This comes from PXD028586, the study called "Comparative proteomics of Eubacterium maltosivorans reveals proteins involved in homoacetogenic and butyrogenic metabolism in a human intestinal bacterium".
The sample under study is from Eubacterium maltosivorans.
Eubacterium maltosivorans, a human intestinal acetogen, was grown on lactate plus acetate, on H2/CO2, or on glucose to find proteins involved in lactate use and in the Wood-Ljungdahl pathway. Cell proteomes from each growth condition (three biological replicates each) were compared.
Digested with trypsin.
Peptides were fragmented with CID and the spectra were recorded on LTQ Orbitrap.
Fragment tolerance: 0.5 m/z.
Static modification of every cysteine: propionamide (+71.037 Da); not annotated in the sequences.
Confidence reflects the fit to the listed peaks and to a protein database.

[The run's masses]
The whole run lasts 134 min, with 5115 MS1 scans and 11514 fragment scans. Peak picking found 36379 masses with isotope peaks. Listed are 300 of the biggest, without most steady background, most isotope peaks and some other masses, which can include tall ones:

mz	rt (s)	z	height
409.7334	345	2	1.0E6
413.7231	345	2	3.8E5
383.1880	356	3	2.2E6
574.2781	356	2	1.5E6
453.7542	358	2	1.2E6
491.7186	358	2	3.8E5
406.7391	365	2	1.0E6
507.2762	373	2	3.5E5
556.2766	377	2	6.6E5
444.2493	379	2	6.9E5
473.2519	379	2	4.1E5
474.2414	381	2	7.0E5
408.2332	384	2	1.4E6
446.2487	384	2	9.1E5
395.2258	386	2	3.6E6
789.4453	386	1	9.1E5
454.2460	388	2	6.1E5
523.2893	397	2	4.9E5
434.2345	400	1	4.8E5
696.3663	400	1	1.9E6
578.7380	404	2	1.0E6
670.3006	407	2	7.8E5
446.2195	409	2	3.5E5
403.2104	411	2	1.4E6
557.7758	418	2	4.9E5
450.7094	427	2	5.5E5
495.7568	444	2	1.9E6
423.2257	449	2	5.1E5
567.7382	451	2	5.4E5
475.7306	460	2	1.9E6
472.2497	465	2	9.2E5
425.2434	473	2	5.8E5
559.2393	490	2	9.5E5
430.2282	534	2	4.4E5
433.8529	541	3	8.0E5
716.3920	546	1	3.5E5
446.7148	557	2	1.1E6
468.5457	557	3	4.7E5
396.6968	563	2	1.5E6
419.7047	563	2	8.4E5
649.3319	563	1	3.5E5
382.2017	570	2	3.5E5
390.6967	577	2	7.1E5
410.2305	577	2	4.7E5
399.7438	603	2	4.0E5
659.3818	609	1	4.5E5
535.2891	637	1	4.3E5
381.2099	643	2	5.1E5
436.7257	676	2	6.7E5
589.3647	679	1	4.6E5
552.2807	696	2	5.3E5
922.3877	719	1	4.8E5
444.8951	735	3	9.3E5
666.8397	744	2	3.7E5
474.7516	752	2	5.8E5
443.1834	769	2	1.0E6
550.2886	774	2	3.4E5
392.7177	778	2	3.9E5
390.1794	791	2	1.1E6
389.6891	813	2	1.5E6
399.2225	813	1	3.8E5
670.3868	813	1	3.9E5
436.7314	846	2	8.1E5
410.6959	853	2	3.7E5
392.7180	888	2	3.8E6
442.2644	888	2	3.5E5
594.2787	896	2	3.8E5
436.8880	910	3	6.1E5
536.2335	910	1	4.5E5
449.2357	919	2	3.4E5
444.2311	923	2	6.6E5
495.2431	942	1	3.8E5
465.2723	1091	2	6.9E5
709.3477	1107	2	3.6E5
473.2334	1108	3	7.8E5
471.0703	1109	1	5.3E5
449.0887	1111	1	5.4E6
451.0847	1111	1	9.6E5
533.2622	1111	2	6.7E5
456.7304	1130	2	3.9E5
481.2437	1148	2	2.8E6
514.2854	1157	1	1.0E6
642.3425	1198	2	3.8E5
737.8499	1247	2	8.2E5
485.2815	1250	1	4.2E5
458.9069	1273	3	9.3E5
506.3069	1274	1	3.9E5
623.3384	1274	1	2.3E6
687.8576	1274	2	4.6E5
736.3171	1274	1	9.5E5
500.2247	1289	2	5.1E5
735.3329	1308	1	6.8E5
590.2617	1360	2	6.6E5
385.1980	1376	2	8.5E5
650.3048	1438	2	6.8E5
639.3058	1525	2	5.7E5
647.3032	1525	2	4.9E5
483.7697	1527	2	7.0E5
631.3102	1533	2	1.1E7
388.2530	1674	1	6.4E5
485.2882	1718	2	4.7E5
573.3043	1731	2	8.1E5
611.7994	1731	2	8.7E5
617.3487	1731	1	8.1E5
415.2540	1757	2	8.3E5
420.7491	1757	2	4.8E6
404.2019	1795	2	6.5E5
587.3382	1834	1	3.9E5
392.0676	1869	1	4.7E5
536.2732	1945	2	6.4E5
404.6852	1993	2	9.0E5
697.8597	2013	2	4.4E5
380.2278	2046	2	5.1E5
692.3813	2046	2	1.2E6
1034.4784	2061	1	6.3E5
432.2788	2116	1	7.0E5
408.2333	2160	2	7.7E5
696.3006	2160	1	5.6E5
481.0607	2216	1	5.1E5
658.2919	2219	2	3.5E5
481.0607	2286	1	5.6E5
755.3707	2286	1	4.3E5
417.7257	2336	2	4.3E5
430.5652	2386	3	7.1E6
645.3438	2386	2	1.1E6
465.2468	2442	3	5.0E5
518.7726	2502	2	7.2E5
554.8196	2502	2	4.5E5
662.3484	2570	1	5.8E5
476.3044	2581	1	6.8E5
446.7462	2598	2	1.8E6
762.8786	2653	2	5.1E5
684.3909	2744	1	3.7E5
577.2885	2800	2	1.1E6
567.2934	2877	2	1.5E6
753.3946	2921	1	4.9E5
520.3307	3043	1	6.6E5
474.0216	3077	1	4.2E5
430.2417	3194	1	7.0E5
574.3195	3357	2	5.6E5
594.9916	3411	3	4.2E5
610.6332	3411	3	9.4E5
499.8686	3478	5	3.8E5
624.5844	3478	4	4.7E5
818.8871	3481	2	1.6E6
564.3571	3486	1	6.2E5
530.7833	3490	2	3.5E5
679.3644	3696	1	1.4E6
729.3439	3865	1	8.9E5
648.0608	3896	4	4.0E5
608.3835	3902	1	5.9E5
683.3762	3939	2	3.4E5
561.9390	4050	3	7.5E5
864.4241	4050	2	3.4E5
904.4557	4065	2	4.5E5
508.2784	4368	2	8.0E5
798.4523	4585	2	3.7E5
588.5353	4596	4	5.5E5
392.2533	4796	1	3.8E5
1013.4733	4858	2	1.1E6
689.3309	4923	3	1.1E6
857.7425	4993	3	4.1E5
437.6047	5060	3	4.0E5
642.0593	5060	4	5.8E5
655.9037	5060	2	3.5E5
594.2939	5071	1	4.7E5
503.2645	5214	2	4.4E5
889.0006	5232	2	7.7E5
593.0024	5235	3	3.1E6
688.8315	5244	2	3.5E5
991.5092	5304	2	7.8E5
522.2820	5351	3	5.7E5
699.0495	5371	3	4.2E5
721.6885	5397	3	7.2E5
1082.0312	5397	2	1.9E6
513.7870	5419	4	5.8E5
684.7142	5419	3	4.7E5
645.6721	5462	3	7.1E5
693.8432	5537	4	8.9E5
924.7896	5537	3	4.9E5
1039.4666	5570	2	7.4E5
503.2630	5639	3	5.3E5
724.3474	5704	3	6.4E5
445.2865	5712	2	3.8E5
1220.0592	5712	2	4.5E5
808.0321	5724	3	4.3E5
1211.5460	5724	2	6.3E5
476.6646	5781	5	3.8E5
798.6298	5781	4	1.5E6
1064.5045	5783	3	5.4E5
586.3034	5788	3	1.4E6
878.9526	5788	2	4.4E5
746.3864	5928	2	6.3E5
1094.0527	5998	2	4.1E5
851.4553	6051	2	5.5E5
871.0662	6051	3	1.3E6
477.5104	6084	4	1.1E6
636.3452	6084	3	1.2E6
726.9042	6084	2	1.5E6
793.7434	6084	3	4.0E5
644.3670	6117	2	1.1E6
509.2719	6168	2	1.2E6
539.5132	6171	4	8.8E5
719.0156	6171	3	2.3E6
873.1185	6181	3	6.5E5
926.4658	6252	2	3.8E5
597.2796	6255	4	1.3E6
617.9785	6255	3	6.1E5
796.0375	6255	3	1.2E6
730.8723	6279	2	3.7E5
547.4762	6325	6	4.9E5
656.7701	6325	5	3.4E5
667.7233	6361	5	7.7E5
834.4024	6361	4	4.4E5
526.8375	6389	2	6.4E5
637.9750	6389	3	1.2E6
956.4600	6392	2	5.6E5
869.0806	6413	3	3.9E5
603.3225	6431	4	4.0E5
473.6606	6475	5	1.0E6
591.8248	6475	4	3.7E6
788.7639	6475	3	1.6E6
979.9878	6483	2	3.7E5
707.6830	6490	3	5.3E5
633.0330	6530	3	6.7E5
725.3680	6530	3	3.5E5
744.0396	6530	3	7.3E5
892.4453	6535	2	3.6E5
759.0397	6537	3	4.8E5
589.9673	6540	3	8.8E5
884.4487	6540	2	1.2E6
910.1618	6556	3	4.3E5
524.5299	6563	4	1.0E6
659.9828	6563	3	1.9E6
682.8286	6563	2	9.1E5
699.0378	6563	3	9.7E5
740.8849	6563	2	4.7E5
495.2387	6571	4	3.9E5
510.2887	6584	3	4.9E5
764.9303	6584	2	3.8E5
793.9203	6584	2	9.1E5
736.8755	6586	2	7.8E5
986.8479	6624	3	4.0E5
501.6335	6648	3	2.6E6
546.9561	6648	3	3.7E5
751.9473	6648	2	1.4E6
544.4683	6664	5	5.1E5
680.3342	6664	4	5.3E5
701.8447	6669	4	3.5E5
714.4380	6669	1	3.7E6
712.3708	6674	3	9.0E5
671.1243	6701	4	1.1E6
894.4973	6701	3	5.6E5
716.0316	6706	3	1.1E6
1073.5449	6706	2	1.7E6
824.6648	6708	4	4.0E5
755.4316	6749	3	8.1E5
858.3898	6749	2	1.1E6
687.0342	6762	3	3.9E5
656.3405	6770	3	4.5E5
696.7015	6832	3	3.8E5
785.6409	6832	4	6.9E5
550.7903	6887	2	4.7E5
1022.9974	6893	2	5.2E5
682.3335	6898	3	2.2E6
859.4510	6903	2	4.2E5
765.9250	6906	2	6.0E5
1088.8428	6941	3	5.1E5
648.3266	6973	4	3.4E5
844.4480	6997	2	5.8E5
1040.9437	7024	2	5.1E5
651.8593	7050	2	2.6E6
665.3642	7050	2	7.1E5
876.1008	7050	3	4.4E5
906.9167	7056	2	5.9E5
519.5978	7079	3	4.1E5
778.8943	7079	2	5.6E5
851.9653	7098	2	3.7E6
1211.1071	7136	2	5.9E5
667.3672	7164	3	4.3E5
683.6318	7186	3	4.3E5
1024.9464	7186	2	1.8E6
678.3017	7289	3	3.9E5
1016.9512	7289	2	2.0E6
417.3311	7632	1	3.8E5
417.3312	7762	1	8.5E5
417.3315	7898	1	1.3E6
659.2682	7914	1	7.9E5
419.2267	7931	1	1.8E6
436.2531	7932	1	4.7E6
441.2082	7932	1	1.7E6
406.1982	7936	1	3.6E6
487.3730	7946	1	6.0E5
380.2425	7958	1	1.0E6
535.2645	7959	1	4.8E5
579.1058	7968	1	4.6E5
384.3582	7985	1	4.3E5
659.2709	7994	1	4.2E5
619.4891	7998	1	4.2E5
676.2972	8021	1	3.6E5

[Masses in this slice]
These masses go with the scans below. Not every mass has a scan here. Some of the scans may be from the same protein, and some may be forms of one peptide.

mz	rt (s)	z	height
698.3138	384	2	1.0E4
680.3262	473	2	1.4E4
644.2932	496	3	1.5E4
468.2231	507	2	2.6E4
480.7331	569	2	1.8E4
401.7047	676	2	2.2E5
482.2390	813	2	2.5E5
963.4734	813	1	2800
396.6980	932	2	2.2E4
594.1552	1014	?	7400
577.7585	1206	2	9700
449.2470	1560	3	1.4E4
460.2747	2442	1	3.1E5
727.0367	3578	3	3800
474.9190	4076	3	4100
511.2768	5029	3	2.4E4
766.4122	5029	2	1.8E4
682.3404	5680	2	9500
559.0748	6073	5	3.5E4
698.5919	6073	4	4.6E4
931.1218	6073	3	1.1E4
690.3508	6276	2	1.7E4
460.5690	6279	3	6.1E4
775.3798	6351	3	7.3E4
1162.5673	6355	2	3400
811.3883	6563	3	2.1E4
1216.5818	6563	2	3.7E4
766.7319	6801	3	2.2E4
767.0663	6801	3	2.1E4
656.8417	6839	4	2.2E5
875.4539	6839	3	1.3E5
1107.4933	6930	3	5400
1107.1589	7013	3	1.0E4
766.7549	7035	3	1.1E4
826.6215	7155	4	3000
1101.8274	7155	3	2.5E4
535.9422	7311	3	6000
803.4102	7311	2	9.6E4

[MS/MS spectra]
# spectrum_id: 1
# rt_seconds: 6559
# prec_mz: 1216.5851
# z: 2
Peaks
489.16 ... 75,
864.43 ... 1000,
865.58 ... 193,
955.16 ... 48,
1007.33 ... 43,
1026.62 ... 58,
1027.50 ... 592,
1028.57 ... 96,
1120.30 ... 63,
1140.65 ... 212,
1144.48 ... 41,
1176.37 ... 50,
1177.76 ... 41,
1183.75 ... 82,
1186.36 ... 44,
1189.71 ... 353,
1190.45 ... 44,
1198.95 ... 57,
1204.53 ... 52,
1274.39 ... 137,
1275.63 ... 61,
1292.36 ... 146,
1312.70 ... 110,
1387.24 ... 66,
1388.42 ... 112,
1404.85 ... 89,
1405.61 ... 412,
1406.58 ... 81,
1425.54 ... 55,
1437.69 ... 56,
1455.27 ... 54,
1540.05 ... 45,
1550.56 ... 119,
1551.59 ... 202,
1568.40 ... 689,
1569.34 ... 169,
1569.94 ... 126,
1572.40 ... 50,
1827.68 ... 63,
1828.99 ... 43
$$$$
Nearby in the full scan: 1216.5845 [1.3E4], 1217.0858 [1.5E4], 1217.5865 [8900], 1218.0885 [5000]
Assignment: IYDNVTGEDITALYPYDNVTR (confidence 90%)
Protein: Rad50/SbcC-type AAA domain-containing protein (CPZ25_017125, A0A4V1GME2)
Matched peaks:
y7	864.43
b14	1568.40
y8	1027.50
b13	1405.61
y9	1140.65
b14-NH3	1551.59
y7 iso1	865.58
b14 iso1	1569.34
b12	1292.36
b12-H2O	1274.39
b14-H2O	1550.56
b13-NH3	1388.42
y11	1312.70
y8 iso1	1028.57
b13 iso1	1406.58
b10	1120.30
y16	1827.68
y12	1425.54
b11-NH3	1204.53
b9	1007.33
b16	1828.99

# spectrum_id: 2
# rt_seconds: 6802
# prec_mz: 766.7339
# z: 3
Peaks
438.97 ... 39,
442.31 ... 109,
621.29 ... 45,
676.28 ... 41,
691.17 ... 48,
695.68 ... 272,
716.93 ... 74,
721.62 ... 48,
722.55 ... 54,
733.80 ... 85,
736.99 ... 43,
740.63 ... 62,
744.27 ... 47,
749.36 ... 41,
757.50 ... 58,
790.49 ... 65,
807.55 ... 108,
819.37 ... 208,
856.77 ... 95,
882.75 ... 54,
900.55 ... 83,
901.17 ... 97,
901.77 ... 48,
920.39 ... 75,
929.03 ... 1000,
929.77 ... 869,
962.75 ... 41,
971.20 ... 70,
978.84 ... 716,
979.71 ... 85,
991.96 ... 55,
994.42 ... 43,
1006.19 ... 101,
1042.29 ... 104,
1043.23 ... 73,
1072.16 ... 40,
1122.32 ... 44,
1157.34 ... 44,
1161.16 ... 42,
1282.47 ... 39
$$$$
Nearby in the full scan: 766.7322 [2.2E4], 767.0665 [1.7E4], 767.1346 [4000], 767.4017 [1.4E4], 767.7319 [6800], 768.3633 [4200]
Assignment: VDKVGYGFGEREFEVLNALR (confidence 99%)
Protein: Nickel pincer cofactor biosynthesis protein LarC (larC, A0A4P9C5F5)
Matched peaks:
y16²⁺	929.03
y17²⁺	978.84
y18³⁺	695.68
y14²⁺	819.37
b4	442.31
b14²⁺	807.55
y18²⁺	1042.29
b18²⁺	1006.19
b15²⁺	856.77
y19³⁺ or b13-H2O²⁺	733.80
y15²⁺	900.55
y12²⁺	716.93
y13²⁺	790.49

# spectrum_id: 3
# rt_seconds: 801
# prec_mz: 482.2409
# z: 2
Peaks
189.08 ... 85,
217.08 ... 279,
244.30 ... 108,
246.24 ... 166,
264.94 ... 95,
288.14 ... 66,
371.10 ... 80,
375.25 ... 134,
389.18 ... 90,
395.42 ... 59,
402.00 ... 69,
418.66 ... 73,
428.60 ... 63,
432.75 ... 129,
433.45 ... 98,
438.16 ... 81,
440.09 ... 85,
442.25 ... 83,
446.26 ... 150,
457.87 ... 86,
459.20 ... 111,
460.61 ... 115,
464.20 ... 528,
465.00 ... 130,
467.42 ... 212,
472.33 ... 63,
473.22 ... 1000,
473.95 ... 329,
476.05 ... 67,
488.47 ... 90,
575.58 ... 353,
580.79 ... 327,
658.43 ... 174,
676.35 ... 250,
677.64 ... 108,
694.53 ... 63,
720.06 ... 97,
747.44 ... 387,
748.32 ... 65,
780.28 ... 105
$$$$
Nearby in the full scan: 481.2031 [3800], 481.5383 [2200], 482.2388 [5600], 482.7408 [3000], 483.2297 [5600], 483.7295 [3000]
Assignment: TDATSLEAR (confidence 99%)
Protein: CO-methylating acetyl-CoA synthase (cdhC, A0A4P9CC37)
Matched peaks:
parent-H2O²⁺	473.22
y7	747.44
y5	575.58
b2	217.08
y6	676.35
y6-H2O	658.43
y2	246.24
y3	375.25
b4	389.18
a2	189.08
b4-H2O	371.10
b3	288.14
y7 iso1	748.32

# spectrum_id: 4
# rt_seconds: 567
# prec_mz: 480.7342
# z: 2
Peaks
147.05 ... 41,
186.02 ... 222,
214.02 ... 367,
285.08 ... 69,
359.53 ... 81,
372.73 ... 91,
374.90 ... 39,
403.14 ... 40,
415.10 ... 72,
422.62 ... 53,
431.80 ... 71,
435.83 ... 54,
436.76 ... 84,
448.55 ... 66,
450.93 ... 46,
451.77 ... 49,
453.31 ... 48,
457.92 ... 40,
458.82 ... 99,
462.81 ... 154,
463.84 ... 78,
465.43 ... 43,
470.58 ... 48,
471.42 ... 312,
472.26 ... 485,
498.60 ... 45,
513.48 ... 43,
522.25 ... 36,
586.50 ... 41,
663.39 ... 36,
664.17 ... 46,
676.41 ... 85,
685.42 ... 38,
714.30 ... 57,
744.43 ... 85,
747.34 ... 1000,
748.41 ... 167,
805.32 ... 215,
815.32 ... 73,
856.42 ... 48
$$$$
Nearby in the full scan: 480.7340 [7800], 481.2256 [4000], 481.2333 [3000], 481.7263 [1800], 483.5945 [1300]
Assignment: NVADADVEK (confidence 99%)
Protein: Tyrosine--tRNA ligase (tyrS, A0A4P9C8D3)
Matched peaks:
y7	747.34
b2	214.02
a2	186.02
y7 iso1	748.41
y6	676.41
b3	285.08
b5-H2O	453.31
y1	147.05
b7	685.42

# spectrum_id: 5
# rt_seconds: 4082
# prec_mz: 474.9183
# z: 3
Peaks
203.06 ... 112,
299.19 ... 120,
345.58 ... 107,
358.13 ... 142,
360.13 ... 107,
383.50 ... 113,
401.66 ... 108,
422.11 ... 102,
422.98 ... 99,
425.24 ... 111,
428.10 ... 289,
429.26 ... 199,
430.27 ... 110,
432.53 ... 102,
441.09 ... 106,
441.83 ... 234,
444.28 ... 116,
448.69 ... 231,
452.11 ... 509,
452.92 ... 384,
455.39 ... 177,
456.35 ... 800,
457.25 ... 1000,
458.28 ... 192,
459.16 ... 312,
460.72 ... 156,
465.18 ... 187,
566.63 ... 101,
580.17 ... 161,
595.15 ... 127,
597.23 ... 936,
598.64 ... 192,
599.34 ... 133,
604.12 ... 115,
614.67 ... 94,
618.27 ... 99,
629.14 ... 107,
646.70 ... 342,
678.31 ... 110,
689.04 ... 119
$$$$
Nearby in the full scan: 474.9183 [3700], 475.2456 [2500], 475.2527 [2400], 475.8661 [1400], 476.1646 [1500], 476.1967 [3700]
Assignment: DDFISRVMSKPK (confidence 25%); or something else (confidence 75%)
Protein: Bh protein (CPZ25_010870, A0A4P9C8B5), if the peptide is right
Matched peaks:
y10²⁺	597.23
y4	459.16
a2	203.06
b3-H2O	360.13
y6²⁺	345.58

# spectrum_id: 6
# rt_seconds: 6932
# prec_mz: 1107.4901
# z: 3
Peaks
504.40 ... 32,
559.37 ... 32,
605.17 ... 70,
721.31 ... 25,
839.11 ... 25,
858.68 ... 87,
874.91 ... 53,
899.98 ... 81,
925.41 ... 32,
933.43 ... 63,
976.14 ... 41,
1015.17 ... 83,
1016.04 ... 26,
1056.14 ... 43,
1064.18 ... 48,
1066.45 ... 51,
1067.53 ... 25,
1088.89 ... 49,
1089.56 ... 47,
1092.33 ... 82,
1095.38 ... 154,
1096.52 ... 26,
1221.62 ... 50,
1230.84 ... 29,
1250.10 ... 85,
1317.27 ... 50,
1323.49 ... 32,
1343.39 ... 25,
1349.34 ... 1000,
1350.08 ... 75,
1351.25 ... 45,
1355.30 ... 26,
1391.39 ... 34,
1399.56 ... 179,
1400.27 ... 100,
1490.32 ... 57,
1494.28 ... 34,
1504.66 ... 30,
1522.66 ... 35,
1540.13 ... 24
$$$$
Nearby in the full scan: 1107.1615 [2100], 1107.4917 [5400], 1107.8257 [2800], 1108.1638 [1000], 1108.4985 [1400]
Assignment: EFGGMTPTGM(ox)TFGELASMTGGGVQTPGFMGHGR selected as M+1 (confidence 45%); or EFGGMTPTGM(ox)TFGELASMTGGGVQ(deam)TPGFMGHGR (confidence 10%); or something else (confidence 45%)
Protein: CO-methylating acetyl-CoA synthase (cdhC, A0A4P9CC37), if the peptide is right
Matched peaks for the leading candidate:
y27²⁺	1349.34
y28²⁺	1399.56
y8	858.68
y25²⁺	1250.10
y21-H2O²⁺ or y31³⁺	1015.17
y27³⁺	899.98
b6-H2O	605.17
y24²⁺	1221.62
y17²⁺	839.11

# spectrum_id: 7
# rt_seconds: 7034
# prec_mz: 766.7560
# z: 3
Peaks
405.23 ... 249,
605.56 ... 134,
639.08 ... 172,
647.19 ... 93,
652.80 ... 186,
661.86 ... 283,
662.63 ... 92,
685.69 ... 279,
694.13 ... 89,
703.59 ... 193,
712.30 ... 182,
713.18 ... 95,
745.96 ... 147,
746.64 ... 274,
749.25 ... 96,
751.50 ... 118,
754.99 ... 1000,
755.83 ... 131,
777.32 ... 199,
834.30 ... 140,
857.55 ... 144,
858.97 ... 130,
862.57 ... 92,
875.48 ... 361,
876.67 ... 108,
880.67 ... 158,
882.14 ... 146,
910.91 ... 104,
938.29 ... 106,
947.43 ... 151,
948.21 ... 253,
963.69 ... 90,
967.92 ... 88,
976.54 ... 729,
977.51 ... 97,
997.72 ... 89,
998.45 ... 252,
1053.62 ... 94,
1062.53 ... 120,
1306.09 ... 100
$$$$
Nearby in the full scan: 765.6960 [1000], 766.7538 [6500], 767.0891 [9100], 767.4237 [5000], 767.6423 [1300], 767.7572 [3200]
Assignment: LLKLDPSIIDTLTENNLTER (confidence 99%)
Protein: ParB/RepB/Spo0J family partition protein (CPZ25_013210, A0A4P9C9Y7)
Matched peaks:
y8	976.54
y7	875.48
b12²⁺	661.86
b18²⁺	998.45
y3	405.23
b14²⁺	777.32
b13-H2O²⁺	703.59
b8	880.67
b16-H2O²⁺	882.14
y7-H2O	857.55
b15²⁺	834.30
b11²⁺	605.56
b19²⁺	1062.53
y7 iso1	876.67
y8 iso1	977.51
b19-H2O²⁺	1053.62
b8-H2O	862.57
y17-H2O²⁺	963.69

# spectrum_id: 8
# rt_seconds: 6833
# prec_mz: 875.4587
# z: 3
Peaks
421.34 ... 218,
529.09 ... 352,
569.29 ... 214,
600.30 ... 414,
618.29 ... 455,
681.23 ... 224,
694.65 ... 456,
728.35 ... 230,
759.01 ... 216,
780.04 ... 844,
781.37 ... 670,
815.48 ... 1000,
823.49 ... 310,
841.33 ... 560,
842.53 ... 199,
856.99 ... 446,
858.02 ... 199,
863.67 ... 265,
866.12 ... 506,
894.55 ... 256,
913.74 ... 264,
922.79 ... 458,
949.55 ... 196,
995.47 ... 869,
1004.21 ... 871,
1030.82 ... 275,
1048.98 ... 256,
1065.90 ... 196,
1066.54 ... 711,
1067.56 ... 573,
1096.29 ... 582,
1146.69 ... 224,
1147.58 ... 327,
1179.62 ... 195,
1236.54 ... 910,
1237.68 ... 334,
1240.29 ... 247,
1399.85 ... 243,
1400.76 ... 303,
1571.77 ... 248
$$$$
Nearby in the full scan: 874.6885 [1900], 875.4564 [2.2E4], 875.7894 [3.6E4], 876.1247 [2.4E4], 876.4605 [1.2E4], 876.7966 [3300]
Assignment: GRDAEAKLPDTAYGLATIYAITGEK (confidence 99%)
Protein: CO-methylating acetyl-CoA synthase (cdhC, A0A4P9CC37)
Matched peaks:
b16²⁺	815.48
y12	1236.54
b19²⁺	1004.21
y9	995.47
b15²⁺	780.04
y10	1066.54
y7	781.37
b21²⁺	1096.29
y10 iso1	1067.56
b8	841.33
b17²⁺	866.12
b18²⁺	922.79
b13²⁺	694.65
y6	618.29
b6	600.30
b5	529.09
y12 iso1	1237.68
b20-H2O²⁺ or b20-NH3²⁺	1030.82
b18-H2O²⁺ or b18-NH3²⁺	913.74
y8	894.55
y20²⁺	1048.98
y15	1571.77
y13	1399.85
b7	728.35
b22²⁺	1146.69
b8²⁺	421.34
b22-H2O³⁺ or b22-NH3³⁺	759.01
b8 iso1	842.53
y11	1179.62

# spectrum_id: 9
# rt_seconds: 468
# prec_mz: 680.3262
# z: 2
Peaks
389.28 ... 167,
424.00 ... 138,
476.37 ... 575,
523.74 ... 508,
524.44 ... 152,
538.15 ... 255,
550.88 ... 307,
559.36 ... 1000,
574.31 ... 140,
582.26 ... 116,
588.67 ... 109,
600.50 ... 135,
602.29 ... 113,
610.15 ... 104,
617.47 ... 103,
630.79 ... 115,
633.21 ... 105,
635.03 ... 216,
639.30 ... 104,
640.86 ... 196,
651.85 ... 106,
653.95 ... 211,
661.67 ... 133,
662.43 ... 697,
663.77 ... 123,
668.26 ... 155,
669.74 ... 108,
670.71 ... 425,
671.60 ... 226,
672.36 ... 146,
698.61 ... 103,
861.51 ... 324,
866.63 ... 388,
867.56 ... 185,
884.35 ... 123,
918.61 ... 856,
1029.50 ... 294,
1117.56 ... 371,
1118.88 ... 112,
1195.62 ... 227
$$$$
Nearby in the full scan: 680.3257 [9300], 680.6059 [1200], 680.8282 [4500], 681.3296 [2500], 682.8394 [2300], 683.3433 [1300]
Assignment: EIAQGGDNVSGGQK (confidence 99%)
Protein: ABC transporter ATP-binding protein (CPZ25_019380, A0A4P9CCM3)
Matched peaks:
y12²⁺	559.36
y10	918.61
y5	476.37
y11²⁺	523.74
b9-H2O	866.63
y12	1117.56
y9	861.51
y11-NH3	1029.50
b13-H2O	1195.62
b9-H2O iso1	867.56
y4	389.28
b9	884.35

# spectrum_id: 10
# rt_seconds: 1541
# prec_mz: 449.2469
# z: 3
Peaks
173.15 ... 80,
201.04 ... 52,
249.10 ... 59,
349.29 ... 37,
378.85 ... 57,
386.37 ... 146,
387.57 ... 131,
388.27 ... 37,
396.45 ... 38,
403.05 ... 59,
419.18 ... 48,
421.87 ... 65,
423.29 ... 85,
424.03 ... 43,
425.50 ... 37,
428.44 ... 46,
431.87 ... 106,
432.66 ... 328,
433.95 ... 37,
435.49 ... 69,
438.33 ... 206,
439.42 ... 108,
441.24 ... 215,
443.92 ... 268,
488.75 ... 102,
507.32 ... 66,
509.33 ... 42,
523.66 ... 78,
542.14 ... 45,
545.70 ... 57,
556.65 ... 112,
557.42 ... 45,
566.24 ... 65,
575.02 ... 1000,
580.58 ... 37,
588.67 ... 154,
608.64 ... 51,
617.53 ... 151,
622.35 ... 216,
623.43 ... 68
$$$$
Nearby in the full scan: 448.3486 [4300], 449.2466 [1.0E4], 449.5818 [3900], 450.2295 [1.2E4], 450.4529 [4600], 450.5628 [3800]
Assignment: LGSLEGSEINKAK (confidence 40%); or something else (confidence 60%)
Protein: Tyrosine--tRNA ligase (tyrS, A0A4P9C8D3), if the peptide is right
Matched peaks:
b9²⁺	443.92
y11²⁺	588.67
y7-H2O²⁺	386.37
y9²⁺	488.75

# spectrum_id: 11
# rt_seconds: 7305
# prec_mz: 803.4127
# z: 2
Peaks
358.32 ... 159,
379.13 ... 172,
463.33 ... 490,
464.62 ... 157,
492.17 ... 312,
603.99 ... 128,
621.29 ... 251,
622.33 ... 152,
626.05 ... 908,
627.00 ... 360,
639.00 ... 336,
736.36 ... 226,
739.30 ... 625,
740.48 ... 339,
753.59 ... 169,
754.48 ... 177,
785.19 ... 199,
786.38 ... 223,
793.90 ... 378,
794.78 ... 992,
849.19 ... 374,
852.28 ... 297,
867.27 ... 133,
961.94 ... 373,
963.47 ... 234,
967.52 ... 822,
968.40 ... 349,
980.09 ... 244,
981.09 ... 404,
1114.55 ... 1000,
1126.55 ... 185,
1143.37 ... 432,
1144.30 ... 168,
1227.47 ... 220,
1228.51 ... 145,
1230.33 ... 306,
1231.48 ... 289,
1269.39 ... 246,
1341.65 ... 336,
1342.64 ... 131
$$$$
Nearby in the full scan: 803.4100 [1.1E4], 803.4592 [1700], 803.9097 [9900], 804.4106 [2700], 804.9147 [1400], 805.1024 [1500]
Assignment: TYNLFDIIYSGTAK (confidence 99%)
Protein: CO-methylating acetyl-CoA synthase (cdhC, A0A4P9CC37)
Matched peaks:
y10	1114.55
y6	626.05
y9	967.52
y7	739.30
y5	463.33
b9	1143.37
b7-H2O	849.19
y6 iso1	627.00
y9 iso1	968.40
y7 iso1	740.48
y12	1341.65
b5	639.00
b4	492.17
b10	1230.33
y8	852.28
b10 iso1	1231.48
b5-H2O	621.29
b11-H2O	1269.39
b8-NH3	963.47
b6-H2O	736.36
y11	1227.47
b9-NH3	1126.55
b6	754.48
b3	379.13
b9 iso1	1144.30
y11 iso1	1228.51
b7	867.27
y12 iso1	1342.64

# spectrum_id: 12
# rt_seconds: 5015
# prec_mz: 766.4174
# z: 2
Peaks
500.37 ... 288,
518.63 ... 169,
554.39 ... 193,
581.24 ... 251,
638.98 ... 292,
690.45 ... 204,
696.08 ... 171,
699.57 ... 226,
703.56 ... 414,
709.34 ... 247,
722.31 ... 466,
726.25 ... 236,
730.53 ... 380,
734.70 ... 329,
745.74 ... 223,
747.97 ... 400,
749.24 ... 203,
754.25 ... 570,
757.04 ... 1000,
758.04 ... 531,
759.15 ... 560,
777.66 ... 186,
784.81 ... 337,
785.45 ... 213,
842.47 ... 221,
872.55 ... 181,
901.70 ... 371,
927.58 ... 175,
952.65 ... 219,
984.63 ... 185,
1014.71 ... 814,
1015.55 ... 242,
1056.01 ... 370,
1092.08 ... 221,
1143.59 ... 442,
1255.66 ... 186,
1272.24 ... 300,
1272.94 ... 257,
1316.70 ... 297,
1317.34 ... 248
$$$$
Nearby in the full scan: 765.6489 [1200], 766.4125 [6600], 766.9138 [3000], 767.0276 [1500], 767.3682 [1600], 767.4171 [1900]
Assignment: SKEESLQVIEEKI (confidence 98%)
Protein: CarD family transcriptional regulator (CPZ25_015110, A0A4P9CCK6)
Matched peaks:
parent-H2O²⁺	757.04
b9	1014.71
b10	1143.59
y6	730.53
b8	901.70
y11	1316.70
y4-H2O	500.37
b11	1272.94
b9 iso1	1015.55
b7-NH3	785.45
b11-NH3	1255.66

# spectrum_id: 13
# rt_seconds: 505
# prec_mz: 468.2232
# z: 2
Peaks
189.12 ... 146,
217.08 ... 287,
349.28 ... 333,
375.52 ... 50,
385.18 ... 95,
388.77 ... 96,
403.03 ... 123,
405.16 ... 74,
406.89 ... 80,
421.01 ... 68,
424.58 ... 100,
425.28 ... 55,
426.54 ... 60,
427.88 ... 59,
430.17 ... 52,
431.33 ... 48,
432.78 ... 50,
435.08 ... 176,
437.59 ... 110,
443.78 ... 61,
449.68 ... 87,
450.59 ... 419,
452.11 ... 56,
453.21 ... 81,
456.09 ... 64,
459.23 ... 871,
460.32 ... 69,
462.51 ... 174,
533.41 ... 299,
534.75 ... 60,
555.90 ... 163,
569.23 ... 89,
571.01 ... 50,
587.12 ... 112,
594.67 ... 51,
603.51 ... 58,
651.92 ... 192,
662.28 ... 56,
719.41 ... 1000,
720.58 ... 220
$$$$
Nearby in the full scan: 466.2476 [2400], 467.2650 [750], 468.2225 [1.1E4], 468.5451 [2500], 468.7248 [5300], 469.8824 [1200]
Assignment: SEGEALSSR (confidence 99%)
Protein: Rad50/SbcC-type AAA domain-containing protein (CPZ25_017125, A0A4V1GME2)
Matched peaks:
y7	719.41
parent-H2O²⁺	459.23
y3	349.28
y5	533.41
b2	217.08
y7 iso1	720.58
y4	462.51
a2	189.12
b4	403.03
b6	587.12
b4-H2O	385.18
b6-H2O	569.23
b5-H2O	456.09
y6	662.28

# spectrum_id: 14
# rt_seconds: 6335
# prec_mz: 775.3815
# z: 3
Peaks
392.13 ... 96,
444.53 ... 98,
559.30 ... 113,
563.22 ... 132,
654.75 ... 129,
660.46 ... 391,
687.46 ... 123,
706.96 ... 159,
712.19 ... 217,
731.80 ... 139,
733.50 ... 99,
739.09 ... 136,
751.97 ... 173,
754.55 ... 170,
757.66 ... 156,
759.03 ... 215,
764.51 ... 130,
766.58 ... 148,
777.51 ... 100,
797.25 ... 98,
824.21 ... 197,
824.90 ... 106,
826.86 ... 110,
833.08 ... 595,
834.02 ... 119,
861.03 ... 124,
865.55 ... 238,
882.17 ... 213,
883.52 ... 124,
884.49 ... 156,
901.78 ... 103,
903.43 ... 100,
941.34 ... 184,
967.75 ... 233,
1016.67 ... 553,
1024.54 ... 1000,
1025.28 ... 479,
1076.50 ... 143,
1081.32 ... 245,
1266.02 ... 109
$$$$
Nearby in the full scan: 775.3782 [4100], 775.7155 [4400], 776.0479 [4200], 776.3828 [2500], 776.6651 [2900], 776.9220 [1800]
Assignment: YLDGNPHPEWVDGALTDAVVR (confidence 99%)
Protein: CO-methylating acetyl-CoA synthase (cdhC, A0A4P9CC37)
Matched peaks:
y19²⁺	1024.54
y15²⁺ or b15²⁺	833.08
y10	1016.67
y6	660.46
y20²⁺	1081.32
b15-H2O²⁺ or y15-H2O²⁺	824.21
b17²⁺	941.34
y9-NH3	884.49
b5	563.22
y14²⁺	764.51
b11²⁺	654.75
b16²⁺ or y9-H2O	883.52
y5	559.30
y9	901.78
y4	444.53
b3	392.13

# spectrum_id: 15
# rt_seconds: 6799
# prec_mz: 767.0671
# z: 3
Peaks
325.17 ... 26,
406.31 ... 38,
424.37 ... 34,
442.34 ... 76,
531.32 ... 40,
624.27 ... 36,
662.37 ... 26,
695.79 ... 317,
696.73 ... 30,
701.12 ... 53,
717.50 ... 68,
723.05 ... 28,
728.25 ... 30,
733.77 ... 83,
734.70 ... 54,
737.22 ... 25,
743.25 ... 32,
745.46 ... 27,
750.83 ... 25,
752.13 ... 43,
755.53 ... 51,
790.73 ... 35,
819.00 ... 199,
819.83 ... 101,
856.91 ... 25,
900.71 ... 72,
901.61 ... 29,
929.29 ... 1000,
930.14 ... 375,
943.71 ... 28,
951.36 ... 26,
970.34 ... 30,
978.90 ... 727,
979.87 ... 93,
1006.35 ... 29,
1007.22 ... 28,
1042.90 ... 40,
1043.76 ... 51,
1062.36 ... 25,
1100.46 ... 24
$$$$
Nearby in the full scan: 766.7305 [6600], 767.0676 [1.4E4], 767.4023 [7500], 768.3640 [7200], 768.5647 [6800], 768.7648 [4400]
Assignment: VDKVGYGFGEREFEVLNALR selected as M+1 (confidence 70%); or VDKVGYGFGEREFEVLN(deam)ALR (confidence 25%)
Protein: Nickel pincer cofactor biosynthesis protein LarC (larC, A0A4P9C5F5)
Matched peaks for the leading candidate:
y16²⁺	929.29
y17²⁺	978.90
y18³⁺	695.79
y14²⁺	819.00
y19³⁺ or b13-H2O²⁺	733.77
b4	442.34
y15²⁺	900.71
b6	662.37
b3-H2O	325.17
b15²⁺	856.91

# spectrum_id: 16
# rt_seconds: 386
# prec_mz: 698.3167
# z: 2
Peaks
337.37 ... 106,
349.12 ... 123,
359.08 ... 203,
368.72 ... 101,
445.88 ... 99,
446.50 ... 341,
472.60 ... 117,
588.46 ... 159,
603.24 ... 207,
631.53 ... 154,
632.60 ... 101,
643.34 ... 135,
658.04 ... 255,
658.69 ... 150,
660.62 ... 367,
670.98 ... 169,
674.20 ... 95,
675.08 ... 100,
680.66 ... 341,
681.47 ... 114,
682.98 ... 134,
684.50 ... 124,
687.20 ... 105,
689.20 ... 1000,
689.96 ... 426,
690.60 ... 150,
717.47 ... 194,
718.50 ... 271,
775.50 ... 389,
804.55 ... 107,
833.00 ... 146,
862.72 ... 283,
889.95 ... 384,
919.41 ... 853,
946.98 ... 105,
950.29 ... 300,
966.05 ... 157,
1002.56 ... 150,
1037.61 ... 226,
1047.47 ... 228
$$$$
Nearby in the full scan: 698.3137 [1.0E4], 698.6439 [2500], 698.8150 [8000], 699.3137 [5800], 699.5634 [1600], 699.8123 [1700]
Assignment: YGQQGSGSGQSPSR (confidence 99%)
Protein: Hornerin (HRNR, Q86YZ3, Homo sapiens), a common contaminant
Matched peaks:
parent-H2O²⁺	689.20
y10	919.41
y8	775.50
y4	446.50
y9	862.72
y7	718.50
y11	1047.47
b11	1037.61
b6-H2O	603.24
y3	359.08
y12²⁺	588.46
y6	631.53
b3	349.12
b9-H2O	804.55

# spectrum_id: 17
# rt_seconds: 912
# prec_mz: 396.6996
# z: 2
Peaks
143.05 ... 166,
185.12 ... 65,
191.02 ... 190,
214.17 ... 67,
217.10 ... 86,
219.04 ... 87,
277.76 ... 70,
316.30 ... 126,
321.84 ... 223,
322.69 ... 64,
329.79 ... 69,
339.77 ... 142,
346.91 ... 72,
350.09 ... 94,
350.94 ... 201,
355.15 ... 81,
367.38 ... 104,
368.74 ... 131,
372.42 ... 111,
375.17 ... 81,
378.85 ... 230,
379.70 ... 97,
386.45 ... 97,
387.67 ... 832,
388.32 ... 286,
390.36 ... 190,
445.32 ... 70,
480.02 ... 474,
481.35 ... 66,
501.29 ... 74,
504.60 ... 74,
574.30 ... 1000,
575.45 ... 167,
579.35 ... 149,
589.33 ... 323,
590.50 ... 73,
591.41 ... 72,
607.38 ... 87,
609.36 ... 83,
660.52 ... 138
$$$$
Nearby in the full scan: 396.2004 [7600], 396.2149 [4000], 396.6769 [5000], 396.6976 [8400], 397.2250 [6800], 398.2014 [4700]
Assignment: MALEEAK selected as M+1 (confidence 95%)
Protein: DUF5714 domain-containing protein (CPZ25_000340, A0A4P9C3I8)
Matched peaks:
b5	574.30
parent-H2O²⁺	387.67
y5	589.33
b5 iso1	575.45
y6	660.52
b3	316.30
y5 iso1	590.50
b4	445.32
b2-H2O	185.12

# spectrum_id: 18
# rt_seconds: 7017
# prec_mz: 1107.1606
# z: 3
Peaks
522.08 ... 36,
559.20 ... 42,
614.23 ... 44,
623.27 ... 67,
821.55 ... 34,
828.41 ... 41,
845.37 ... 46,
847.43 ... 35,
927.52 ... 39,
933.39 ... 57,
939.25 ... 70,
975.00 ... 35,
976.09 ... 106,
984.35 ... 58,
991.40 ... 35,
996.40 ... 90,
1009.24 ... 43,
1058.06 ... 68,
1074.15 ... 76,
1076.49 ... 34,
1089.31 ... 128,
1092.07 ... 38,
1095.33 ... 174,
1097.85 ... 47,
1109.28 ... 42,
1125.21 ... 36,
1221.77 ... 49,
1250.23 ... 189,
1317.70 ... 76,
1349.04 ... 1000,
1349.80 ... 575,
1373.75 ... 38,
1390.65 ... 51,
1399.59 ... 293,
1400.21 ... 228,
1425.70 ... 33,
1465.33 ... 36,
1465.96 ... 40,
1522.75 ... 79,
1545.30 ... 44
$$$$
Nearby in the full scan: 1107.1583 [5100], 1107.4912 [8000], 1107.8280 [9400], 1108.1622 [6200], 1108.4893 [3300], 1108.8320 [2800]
Assignment: EFGGMTPTGMTFGELASMTGGGVQTPGFM(ox)GHGR (confidence 75%); or EFGGMTPTGMTFGELASM(ox)TGGGVQTPGFMGHGR (confidence 15%); or something else (confidence 10%)
Protein: CO-methylating acetyl-CoA synthase (cdhC, A0A4P9CC37)
Matched peaks for the leading candidate:
y27²⁺	1349.04
y28²⁺	1399.59
y25²⁺	1250.23
y30³⁺	996.40
y19²⁺	939.25
b6	623.27
y28-H2O²⁺	1390.65
y24²⁺	1221.77
b23²⁺	1109.28
y14	1373.75
y29²⁺	1465.33
b5	522.08
b10-H2O	991.40
b14-H2O	1425.70

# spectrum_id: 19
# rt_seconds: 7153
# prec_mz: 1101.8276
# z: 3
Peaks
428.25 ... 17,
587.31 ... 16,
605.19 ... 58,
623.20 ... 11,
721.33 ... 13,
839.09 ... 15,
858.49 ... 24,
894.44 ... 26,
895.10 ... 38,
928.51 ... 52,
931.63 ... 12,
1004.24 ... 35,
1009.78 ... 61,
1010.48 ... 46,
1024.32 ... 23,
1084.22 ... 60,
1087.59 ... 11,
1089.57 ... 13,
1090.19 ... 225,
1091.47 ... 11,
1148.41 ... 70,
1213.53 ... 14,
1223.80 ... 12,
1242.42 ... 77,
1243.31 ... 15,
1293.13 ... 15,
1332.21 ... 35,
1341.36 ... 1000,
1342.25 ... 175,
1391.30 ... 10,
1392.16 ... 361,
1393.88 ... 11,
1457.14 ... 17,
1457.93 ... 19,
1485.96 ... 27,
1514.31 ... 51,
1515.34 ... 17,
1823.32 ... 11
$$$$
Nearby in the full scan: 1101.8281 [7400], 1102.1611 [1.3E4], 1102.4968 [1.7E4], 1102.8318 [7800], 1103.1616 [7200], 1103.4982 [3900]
Assignment: EFGGMTPTGMTFGELASMTGGGVQTPGFMGHGR (confidence 90%)
Protein: CO-methylating acetyl-CoA synthase (cdhC, A0A4P9CC37)
Matched peaks:
y27²⁺	1341.36
y25²⁺	1242.42
y23²⁺	1148.41
y31³⁺	1009.78
b6-H2O	605.19
y31²⁺	1514.31
y27-H2O²⁺	1332.21
y30²⁺	1485.96
y27³⁺	894.44
y8	858.49
y21²⁺	1024.32

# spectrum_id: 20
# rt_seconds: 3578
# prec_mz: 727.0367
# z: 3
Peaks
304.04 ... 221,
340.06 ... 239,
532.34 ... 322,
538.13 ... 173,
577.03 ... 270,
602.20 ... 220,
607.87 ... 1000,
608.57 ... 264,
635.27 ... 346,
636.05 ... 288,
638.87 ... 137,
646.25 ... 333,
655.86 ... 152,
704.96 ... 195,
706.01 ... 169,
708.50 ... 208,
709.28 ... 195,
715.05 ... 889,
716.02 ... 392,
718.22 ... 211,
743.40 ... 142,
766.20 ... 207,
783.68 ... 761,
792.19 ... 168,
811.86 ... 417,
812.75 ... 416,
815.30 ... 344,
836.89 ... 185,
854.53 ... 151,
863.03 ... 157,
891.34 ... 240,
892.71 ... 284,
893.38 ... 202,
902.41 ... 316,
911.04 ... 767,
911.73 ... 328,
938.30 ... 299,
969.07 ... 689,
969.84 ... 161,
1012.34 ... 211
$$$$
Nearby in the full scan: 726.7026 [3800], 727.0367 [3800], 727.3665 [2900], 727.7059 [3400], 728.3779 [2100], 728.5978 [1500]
Assignment: ELDPTGPAQPIEKN(deam)GVIDER (confidence 50%); or ELDPTGPAQPIEKNGVIDER selected as M+1 (confidence 25%); or ELDPTGPAQ(deam)PIEKNGVIDER (confidence 10%); or something else (confidence 15%)
Protein: CO-methylating acetyl-CoA synthase (cdhC, A0A4P9CC37)
Matched peaks for the leading candidate:
y14²⁺	783.68
y18²⁺	969.07
y17²⁺	911.73
y4	532.34
b18²⁺	938.30
b9-H2O	891.34
b3-H2O	340.06
y2	304.04
y16²⁺	863.03

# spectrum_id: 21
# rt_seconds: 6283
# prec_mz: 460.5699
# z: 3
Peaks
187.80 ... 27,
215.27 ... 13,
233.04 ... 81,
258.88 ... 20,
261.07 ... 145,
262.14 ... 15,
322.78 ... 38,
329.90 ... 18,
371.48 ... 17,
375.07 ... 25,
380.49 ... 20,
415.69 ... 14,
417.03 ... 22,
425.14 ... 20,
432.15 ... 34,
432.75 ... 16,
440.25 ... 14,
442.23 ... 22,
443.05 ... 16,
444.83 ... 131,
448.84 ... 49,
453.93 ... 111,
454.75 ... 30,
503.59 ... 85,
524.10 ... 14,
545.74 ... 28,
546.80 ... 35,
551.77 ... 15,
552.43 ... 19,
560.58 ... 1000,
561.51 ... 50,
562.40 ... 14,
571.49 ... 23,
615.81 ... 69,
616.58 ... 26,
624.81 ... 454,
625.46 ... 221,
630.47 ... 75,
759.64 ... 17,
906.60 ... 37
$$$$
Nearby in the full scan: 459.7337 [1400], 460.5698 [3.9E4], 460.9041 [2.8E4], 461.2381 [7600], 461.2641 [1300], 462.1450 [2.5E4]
Assignment: MENVFDVLKER (confidence 99%)
Protein: Tyrosine--tRNA ligase (tyrS, A0A4P9C8D3)
Matched peaks:
y9²⁺	560.58
y10²⁺	624.81
b2	261.07
y7-H2O²⁺	444.83
y7²⁺	453.93
y8²⁺	503.59
a2	233.04
y10-H2O²⁺	615.81
y5²⁺	322.78
y7	906.60
y3	432.15
b3	375.07
y10³⁺	417.03

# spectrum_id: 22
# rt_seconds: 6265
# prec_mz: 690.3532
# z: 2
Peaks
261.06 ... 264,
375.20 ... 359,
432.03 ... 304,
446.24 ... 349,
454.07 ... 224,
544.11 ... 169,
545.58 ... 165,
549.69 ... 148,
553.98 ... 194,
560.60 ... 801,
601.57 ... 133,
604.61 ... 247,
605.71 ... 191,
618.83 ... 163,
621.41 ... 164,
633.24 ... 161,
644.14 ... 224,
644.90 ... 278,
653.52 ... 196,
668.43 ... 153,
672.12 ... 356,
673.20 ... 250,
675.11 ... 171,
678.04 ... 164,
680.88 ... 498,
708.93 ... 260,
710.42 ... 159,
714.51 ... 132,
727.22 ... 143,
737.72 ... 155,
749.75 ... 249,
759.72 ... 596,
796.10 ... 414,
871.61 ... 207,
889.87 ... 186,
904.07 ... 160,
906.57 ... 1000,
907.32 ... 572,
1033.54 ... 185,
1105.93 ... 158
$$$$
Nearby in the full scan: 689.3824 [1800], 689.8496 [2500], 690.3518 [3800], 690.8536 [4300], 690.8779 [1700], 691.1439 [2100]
The same neutral mass as scan 21, at another charge and at about the same time. The peaks in common include scan 21's b2, b3, y3, y7, y7²⁺ and y9²⁺.
Assignment: MENVFDVLKER (confidence 99%)
Protein: Tyrosine--tRNA ligase (tyrS, A0A4P9C8D3)
Matched peaks:
y7	906.57
y9²⁺	560.60
y6	759.72
parent-H2O²⁺	680.88
b3	375.20
a4	446.24
y3	432.03
b2	261.06
y7²⁺	454.07
y4	545.58
b5	621.41

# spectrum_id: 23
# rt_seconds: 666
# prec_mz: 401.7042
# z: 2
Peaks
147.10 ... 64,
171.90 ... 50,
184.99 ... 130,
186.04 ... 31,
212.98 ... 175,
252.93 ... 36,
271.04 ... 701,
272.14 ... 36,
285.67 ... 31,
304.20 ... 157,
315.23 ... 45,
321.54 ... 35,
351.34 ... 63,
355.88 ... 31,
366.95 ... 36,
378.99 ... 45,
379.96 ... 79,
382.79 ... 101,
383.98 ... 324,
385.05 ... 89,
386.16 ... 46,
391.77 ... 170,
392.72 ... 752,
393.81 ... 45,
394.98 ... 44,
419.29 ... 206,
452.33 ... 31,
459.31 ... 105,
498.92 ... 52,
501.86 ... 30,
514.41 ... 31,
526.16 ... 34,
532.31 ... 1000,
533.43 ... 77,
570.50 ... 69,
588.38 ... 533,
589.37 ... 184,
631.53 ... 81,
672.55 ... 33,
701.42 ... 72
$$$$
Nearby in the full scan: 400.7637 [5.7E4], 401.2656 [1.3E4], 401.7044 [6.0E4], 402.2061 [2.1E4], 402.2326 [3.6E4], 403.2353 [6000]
Assignment: NGVIDER (confidence 95%)
Protein: CO-methylating acetyl-CoA synthase (cdhC, A0A4P9CC37)
Matched peaks:
y4	532.31
parent-H2O²⁺	392.72
b3	271.04
b4	383.98
y3	419.29
y2	304.20
b4 iso1	385.05
y5	631.53
y4 iso1	533.43
b2	171.90

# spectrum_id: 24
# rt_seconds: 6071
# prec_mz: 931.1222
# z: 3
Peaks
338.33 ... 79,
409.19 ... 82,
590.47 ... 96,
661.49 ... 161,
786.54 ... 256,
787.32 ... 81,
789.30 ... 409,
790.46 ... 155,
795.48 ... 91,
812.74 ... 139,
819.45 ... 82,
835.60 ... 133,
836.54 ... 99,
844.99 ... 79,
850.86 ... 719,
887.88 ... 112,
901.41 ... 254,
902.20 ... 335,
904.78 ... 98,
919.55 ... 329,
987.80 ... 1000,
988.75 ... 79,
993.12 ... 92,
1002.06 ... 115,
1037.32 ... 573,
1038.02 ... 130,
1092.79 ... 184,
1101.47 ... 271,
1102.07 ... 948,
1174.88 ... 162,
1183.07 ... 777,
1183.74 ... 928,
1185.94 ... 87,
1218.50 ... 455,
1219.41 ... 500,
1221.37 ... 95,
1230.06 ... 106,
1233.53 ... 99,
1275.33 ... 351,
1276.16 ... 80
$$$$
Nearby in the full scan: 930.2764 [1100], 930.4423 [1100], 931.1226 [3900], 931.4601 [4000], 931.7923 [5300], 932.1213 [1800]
Assignment: EILAYEVTAMVHSKEDADKAQEASR (confidence 99%)
Protein: Tyrosine--tRNA ligase (tyrS, A0A4P9C8D3)
Matched peaks:
y18²⁺	987.80
y21²⁺	1183.07
y19²⁺	1037.32
y11	1219.41
y22²⁺	1218.50
y7	789.30
y23²⁺	1275.33
b8	919.55
y20²⁺ or b20²⁺	1101.47
y14²⁺	786.54
y16²⁺ or b8-H2O	901.41
b20-H2O²⁺ or y20-H2O²⁺	1092.79
y6	661.49
y7 iso1	790.46
y22³⁺	812.74
b18²⁺	1002.06
b22²⁺	1230.06
b5 or y5	590.47
b18-H2O²⁺	993.12
b4-H2O	409.19
y23-NH3³⁺	844.99
b3-H2O	338.33

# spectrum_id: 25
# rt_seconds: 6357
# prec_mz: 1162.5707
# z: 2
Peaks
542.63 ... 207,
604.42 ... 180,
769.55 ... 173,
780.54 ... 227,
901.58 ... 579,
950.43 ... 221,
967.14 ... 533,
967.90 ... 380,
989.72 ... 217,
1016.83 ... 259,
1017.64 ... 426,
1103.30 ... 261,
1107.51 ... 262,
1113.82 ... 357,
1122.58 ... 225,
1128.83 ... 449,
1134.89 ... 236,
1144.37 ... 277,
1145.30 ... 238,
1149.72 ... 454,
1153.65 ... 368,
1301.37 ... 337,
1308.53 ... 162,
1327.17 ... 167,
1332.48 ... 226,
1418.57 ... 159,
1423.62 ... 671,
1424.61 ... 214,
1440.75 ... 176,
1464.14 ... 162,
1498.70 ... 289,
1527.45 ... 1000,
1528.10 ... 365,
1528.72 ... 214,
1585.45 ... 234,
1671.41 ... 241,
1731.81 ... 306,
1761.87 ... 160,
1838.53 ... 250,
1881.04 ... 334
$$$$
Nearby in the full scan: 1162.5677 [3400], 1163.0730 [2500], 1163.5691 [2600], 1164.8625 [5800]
Assignment: YLDGNPHPEWVDGALTDAVVR (confidence 90%)
Protein: CO-methylating acetyl-CoA synthase (cdhC, A0A4P9CC37)
Matched peaks:
b12	1423.62
y9	901.58
y18²⁺	967.14
parent-H2O²⁺	1153.65
y14	1528.10
b17	1881.04
y10	1016.83
b7-NH3	780.54
b12 iso1	1424.61
a7	769.55
b11	1308.53
y16	1761.87

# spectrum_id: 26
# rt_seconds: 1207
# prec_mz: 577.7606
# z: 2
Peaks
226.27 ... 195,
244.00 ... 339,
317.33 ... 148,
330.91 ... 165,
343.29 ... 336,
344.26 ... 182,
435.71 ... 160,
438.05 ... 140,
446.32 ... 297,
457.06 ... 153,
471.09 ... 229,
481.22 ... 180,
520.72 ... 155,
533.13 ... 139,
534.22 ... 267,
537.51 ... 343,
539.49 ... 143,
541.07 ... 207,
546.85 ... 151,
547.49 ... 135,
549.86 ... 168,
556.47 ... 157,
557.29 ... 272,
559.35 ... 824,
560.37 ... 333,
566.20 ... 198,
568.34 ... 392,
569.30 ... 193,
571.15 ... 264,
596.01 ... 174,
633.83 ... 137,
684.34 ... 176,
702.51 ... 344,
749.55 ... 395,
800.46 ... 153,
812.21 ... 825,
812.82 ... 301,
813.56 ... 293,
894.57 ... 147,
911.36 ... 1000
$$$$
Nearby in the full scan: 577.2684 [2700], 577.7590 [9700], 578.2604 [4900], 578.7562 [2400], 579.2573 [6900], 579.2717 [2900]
Assignment: NEVQMDYQK (confidence 99%)
Protein: Rad50/SbcC-type AAA domain-containing protein (CPZ25_017125, A0A4V1GME2)
Matched peaks:
y7	911.36
y6	812.21
parent-H2O²⁺	568.34
b2	244.00
b3	343.29
b4	471.09
y5	684.34
y8²⁺	520.72
y3	438.05

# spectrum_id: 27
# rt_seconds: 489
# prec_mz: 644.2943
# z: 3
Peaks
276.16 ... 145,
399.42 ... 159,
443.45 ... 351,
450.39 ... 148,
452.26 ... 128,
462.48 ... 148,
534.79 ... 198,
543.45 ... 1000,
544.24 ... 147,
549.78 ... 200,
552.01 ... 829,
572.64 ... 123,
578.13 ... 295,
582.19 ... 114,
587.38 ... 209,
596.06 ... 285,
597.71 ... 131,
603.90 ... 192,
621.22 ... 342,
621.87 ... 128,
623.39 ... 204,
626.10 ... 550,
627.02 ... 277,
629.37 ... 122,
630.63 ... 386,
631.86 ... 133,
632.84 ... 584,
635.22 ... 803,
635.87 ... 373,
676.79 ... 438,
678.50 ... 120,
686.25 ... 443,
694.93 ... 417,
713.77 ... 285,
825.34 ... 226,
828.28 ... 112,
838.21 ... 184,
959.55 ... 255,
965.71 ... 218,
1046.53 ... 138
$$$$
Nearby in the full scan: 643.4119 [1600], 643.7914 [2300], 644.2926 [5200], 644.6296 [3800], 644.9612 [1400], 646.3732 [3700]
Assignment: (pyro)-QSLGHGQHGSGSGQSPSPSR (confidence 85%); or something else (confidence 15%)
Protein: Hornerin (HRNR, Q86YZ3, Homo sapiens), a common contaminant
Matched peaks:
y5	543.45
b15²⁺	694.93
y6	630.63
b9²⁺	443.45
y13²⁺	621.22
y15²⁺	713.77
y10	959.55
b13²⁺	587.38
y11	1046.53

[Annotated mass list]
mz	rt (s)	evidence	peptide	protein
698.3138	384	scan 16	YGQQGSGSGQSPSR	HRNR of Homo sapiens, a contaminant
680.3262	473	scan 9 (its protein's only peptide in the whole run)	EIAQGGDNVSGGQK	ABC transporter ATP-binding protein (A0A4P9CCM3) (rests on one peptide)
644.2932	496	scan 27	(pyro)-QSLGHGQHGSGSGQSPSPSR	HRNR of Homo sapiens, a contaminant
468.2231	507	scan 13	SEGEALSSR	Rad50/SbcC-type AAA domain-containing protein (A0A4V1GME2)
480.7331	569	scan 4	NVADADVEK	tyrS
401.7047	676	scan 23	NGVIDER	cdhC
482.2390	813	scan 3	TDATSLEAR	cdhC
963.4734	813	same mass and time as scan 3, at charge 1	TDATSLEAR	cdhC
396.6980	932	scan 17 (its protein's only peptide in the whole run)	MALEEAK selected as M+1	DUF5714 domain-containing protein (A0A4P9C3I8) (rests on one peptide)
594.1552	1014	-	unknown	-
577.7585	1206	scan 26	NEVQMDYQK	Rad50/SbcC-type AAA domain-containing protein (A0A4V1GME2)
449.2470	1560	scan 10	LGSLEGSEINKAK (only a guess)	tyrS, if the peptide is right
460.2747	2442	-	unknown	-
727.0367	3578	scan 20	ELDPTGPAQPIEKN(deam)GVIDER (modification uncertain)	cdhC
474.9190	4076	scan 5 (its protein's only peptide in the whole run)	DDFISRVMSKPK (only a guess)	Bh protein (A0A4P9C8B5), if the peptide is right (rests on one peptide)
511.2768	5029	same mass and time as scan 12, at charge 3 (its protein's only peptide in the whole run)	SKEESLQVIEEKI	CarD family transcriptional regulator (A0A4P9CCK6) (rests on one peptide)
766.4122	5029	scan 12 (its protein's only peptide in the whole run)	SKEESLQVIEEKI	CarD family transcriptional regulator (A0A4P9CCK6) (rests on one peptide)
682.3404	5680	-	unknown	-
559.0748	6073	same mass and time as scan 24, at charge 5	EILAYEVTAMVHSKEDADKAQEASR	tyrS
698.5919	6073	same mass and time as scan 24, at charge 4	EILAYEVTAMVHSKEDADKAQEASR	tyrS
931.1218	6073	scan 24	EILAYEVTAMVHSKEDADKAQEASR	tyrS
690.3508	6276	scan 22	MENVFDVLKER	tyrS
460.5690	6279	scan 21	MENVFDVLKER	tyrS
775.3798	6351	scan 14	YLDGNPHPEWVDGALTDAVVR	cdhC
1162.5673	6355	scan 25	YLDGNPHPEWVDGALTDAVVR	cdhC
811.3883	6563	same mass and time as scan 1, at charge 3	IYDNVTGEDITALYPYDNVTR	Rad50/SbcC-type AAA domain-containing protein (A0A4V1GME2)
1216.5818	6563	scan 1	IYDNVTGEDITALYPYDNVTR	Rad50/SbcC-type AAA domain-containing protein (A0A4V1GME2)
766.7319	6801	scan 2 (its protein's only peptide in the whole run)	VDKVGYGFGEREFEVLNALR	larC (rests on one peptide)
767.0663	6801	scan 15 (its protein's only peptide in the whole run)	VDKVGYGFGEREFEVLNALR selected as M+1 (uncertain)	larC (rests on one peptide)
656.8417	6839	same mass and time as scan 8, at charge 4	GRDAEAKLPDTAYGLATIYAITGEK	cdhC
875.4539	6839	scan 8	GRDAEAKLPDTAYGLATIYAITGEK	cdhC
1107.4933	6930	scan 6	EFGGMTPTGM(ox)TFGELASMTGGGVQTPGFMGHGR selected as M+1 (only a guess)	cdhC, if the peptide is right
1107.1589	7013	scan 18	EFGGMTPTGMTFGELASMTGGGVQTPGFM(ox)GHGR (site uncertain)	cdhC
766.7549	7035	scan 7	LLKLDPSIIDTLTENNLTER	ParB/RepB/Spo0J family partition protein (A0A4P9C9Y7)
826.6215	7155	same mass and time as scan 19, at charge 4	EFGGMTPTGMTFGELASMTGGGVQTPGFMGHGR	cdhC
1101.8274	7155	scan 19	EFGGMTPTGMTFGELASMTGGGVQTPGFMGHGR	cdhC
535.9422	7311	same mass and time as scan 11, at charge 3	TYNLFDIIYSGTAK	cdhC
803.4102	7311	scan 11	TYNLFDIIYSGTAK	cdhC

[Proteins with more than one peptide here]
- Scans 1, 13 and 26: 3 peptides of Rad50/SbcC-type AAA domain-containing protein (CPZ25_017125, A0A4V1GME2). These scans cover residues 104-124, 273-281 and 347-355 of its 799 residues.
- Scans 3, 8, 11, 14, 18, 19, 20, 23 and 25: 7 peptides of CO-methylating acetyl-CoA synthase (cdhC, A0A4P9CC37). These scans cover residues 5-18, 35-59, 105-125, 282-290, 527-546 and 603-635 of its 715 residues. Scan 6 may belong here too.
- Scans 4, 21, 22 and 24: 3 peptides of Tyrosine--tRNA ligase (tyrS, A0A4P9C8D3). These scans cover residues 1-11, 255-263 and 292-316 of its 408 residues. Scan 10 may belong here too.
- Scans 16 and 27: 2 peptides of Hornerin (HRNR, Q86YZ3, Homo sapiens), a common contaminant. These scans cover residues 649-662 and 992-1011 of its 2850 residues.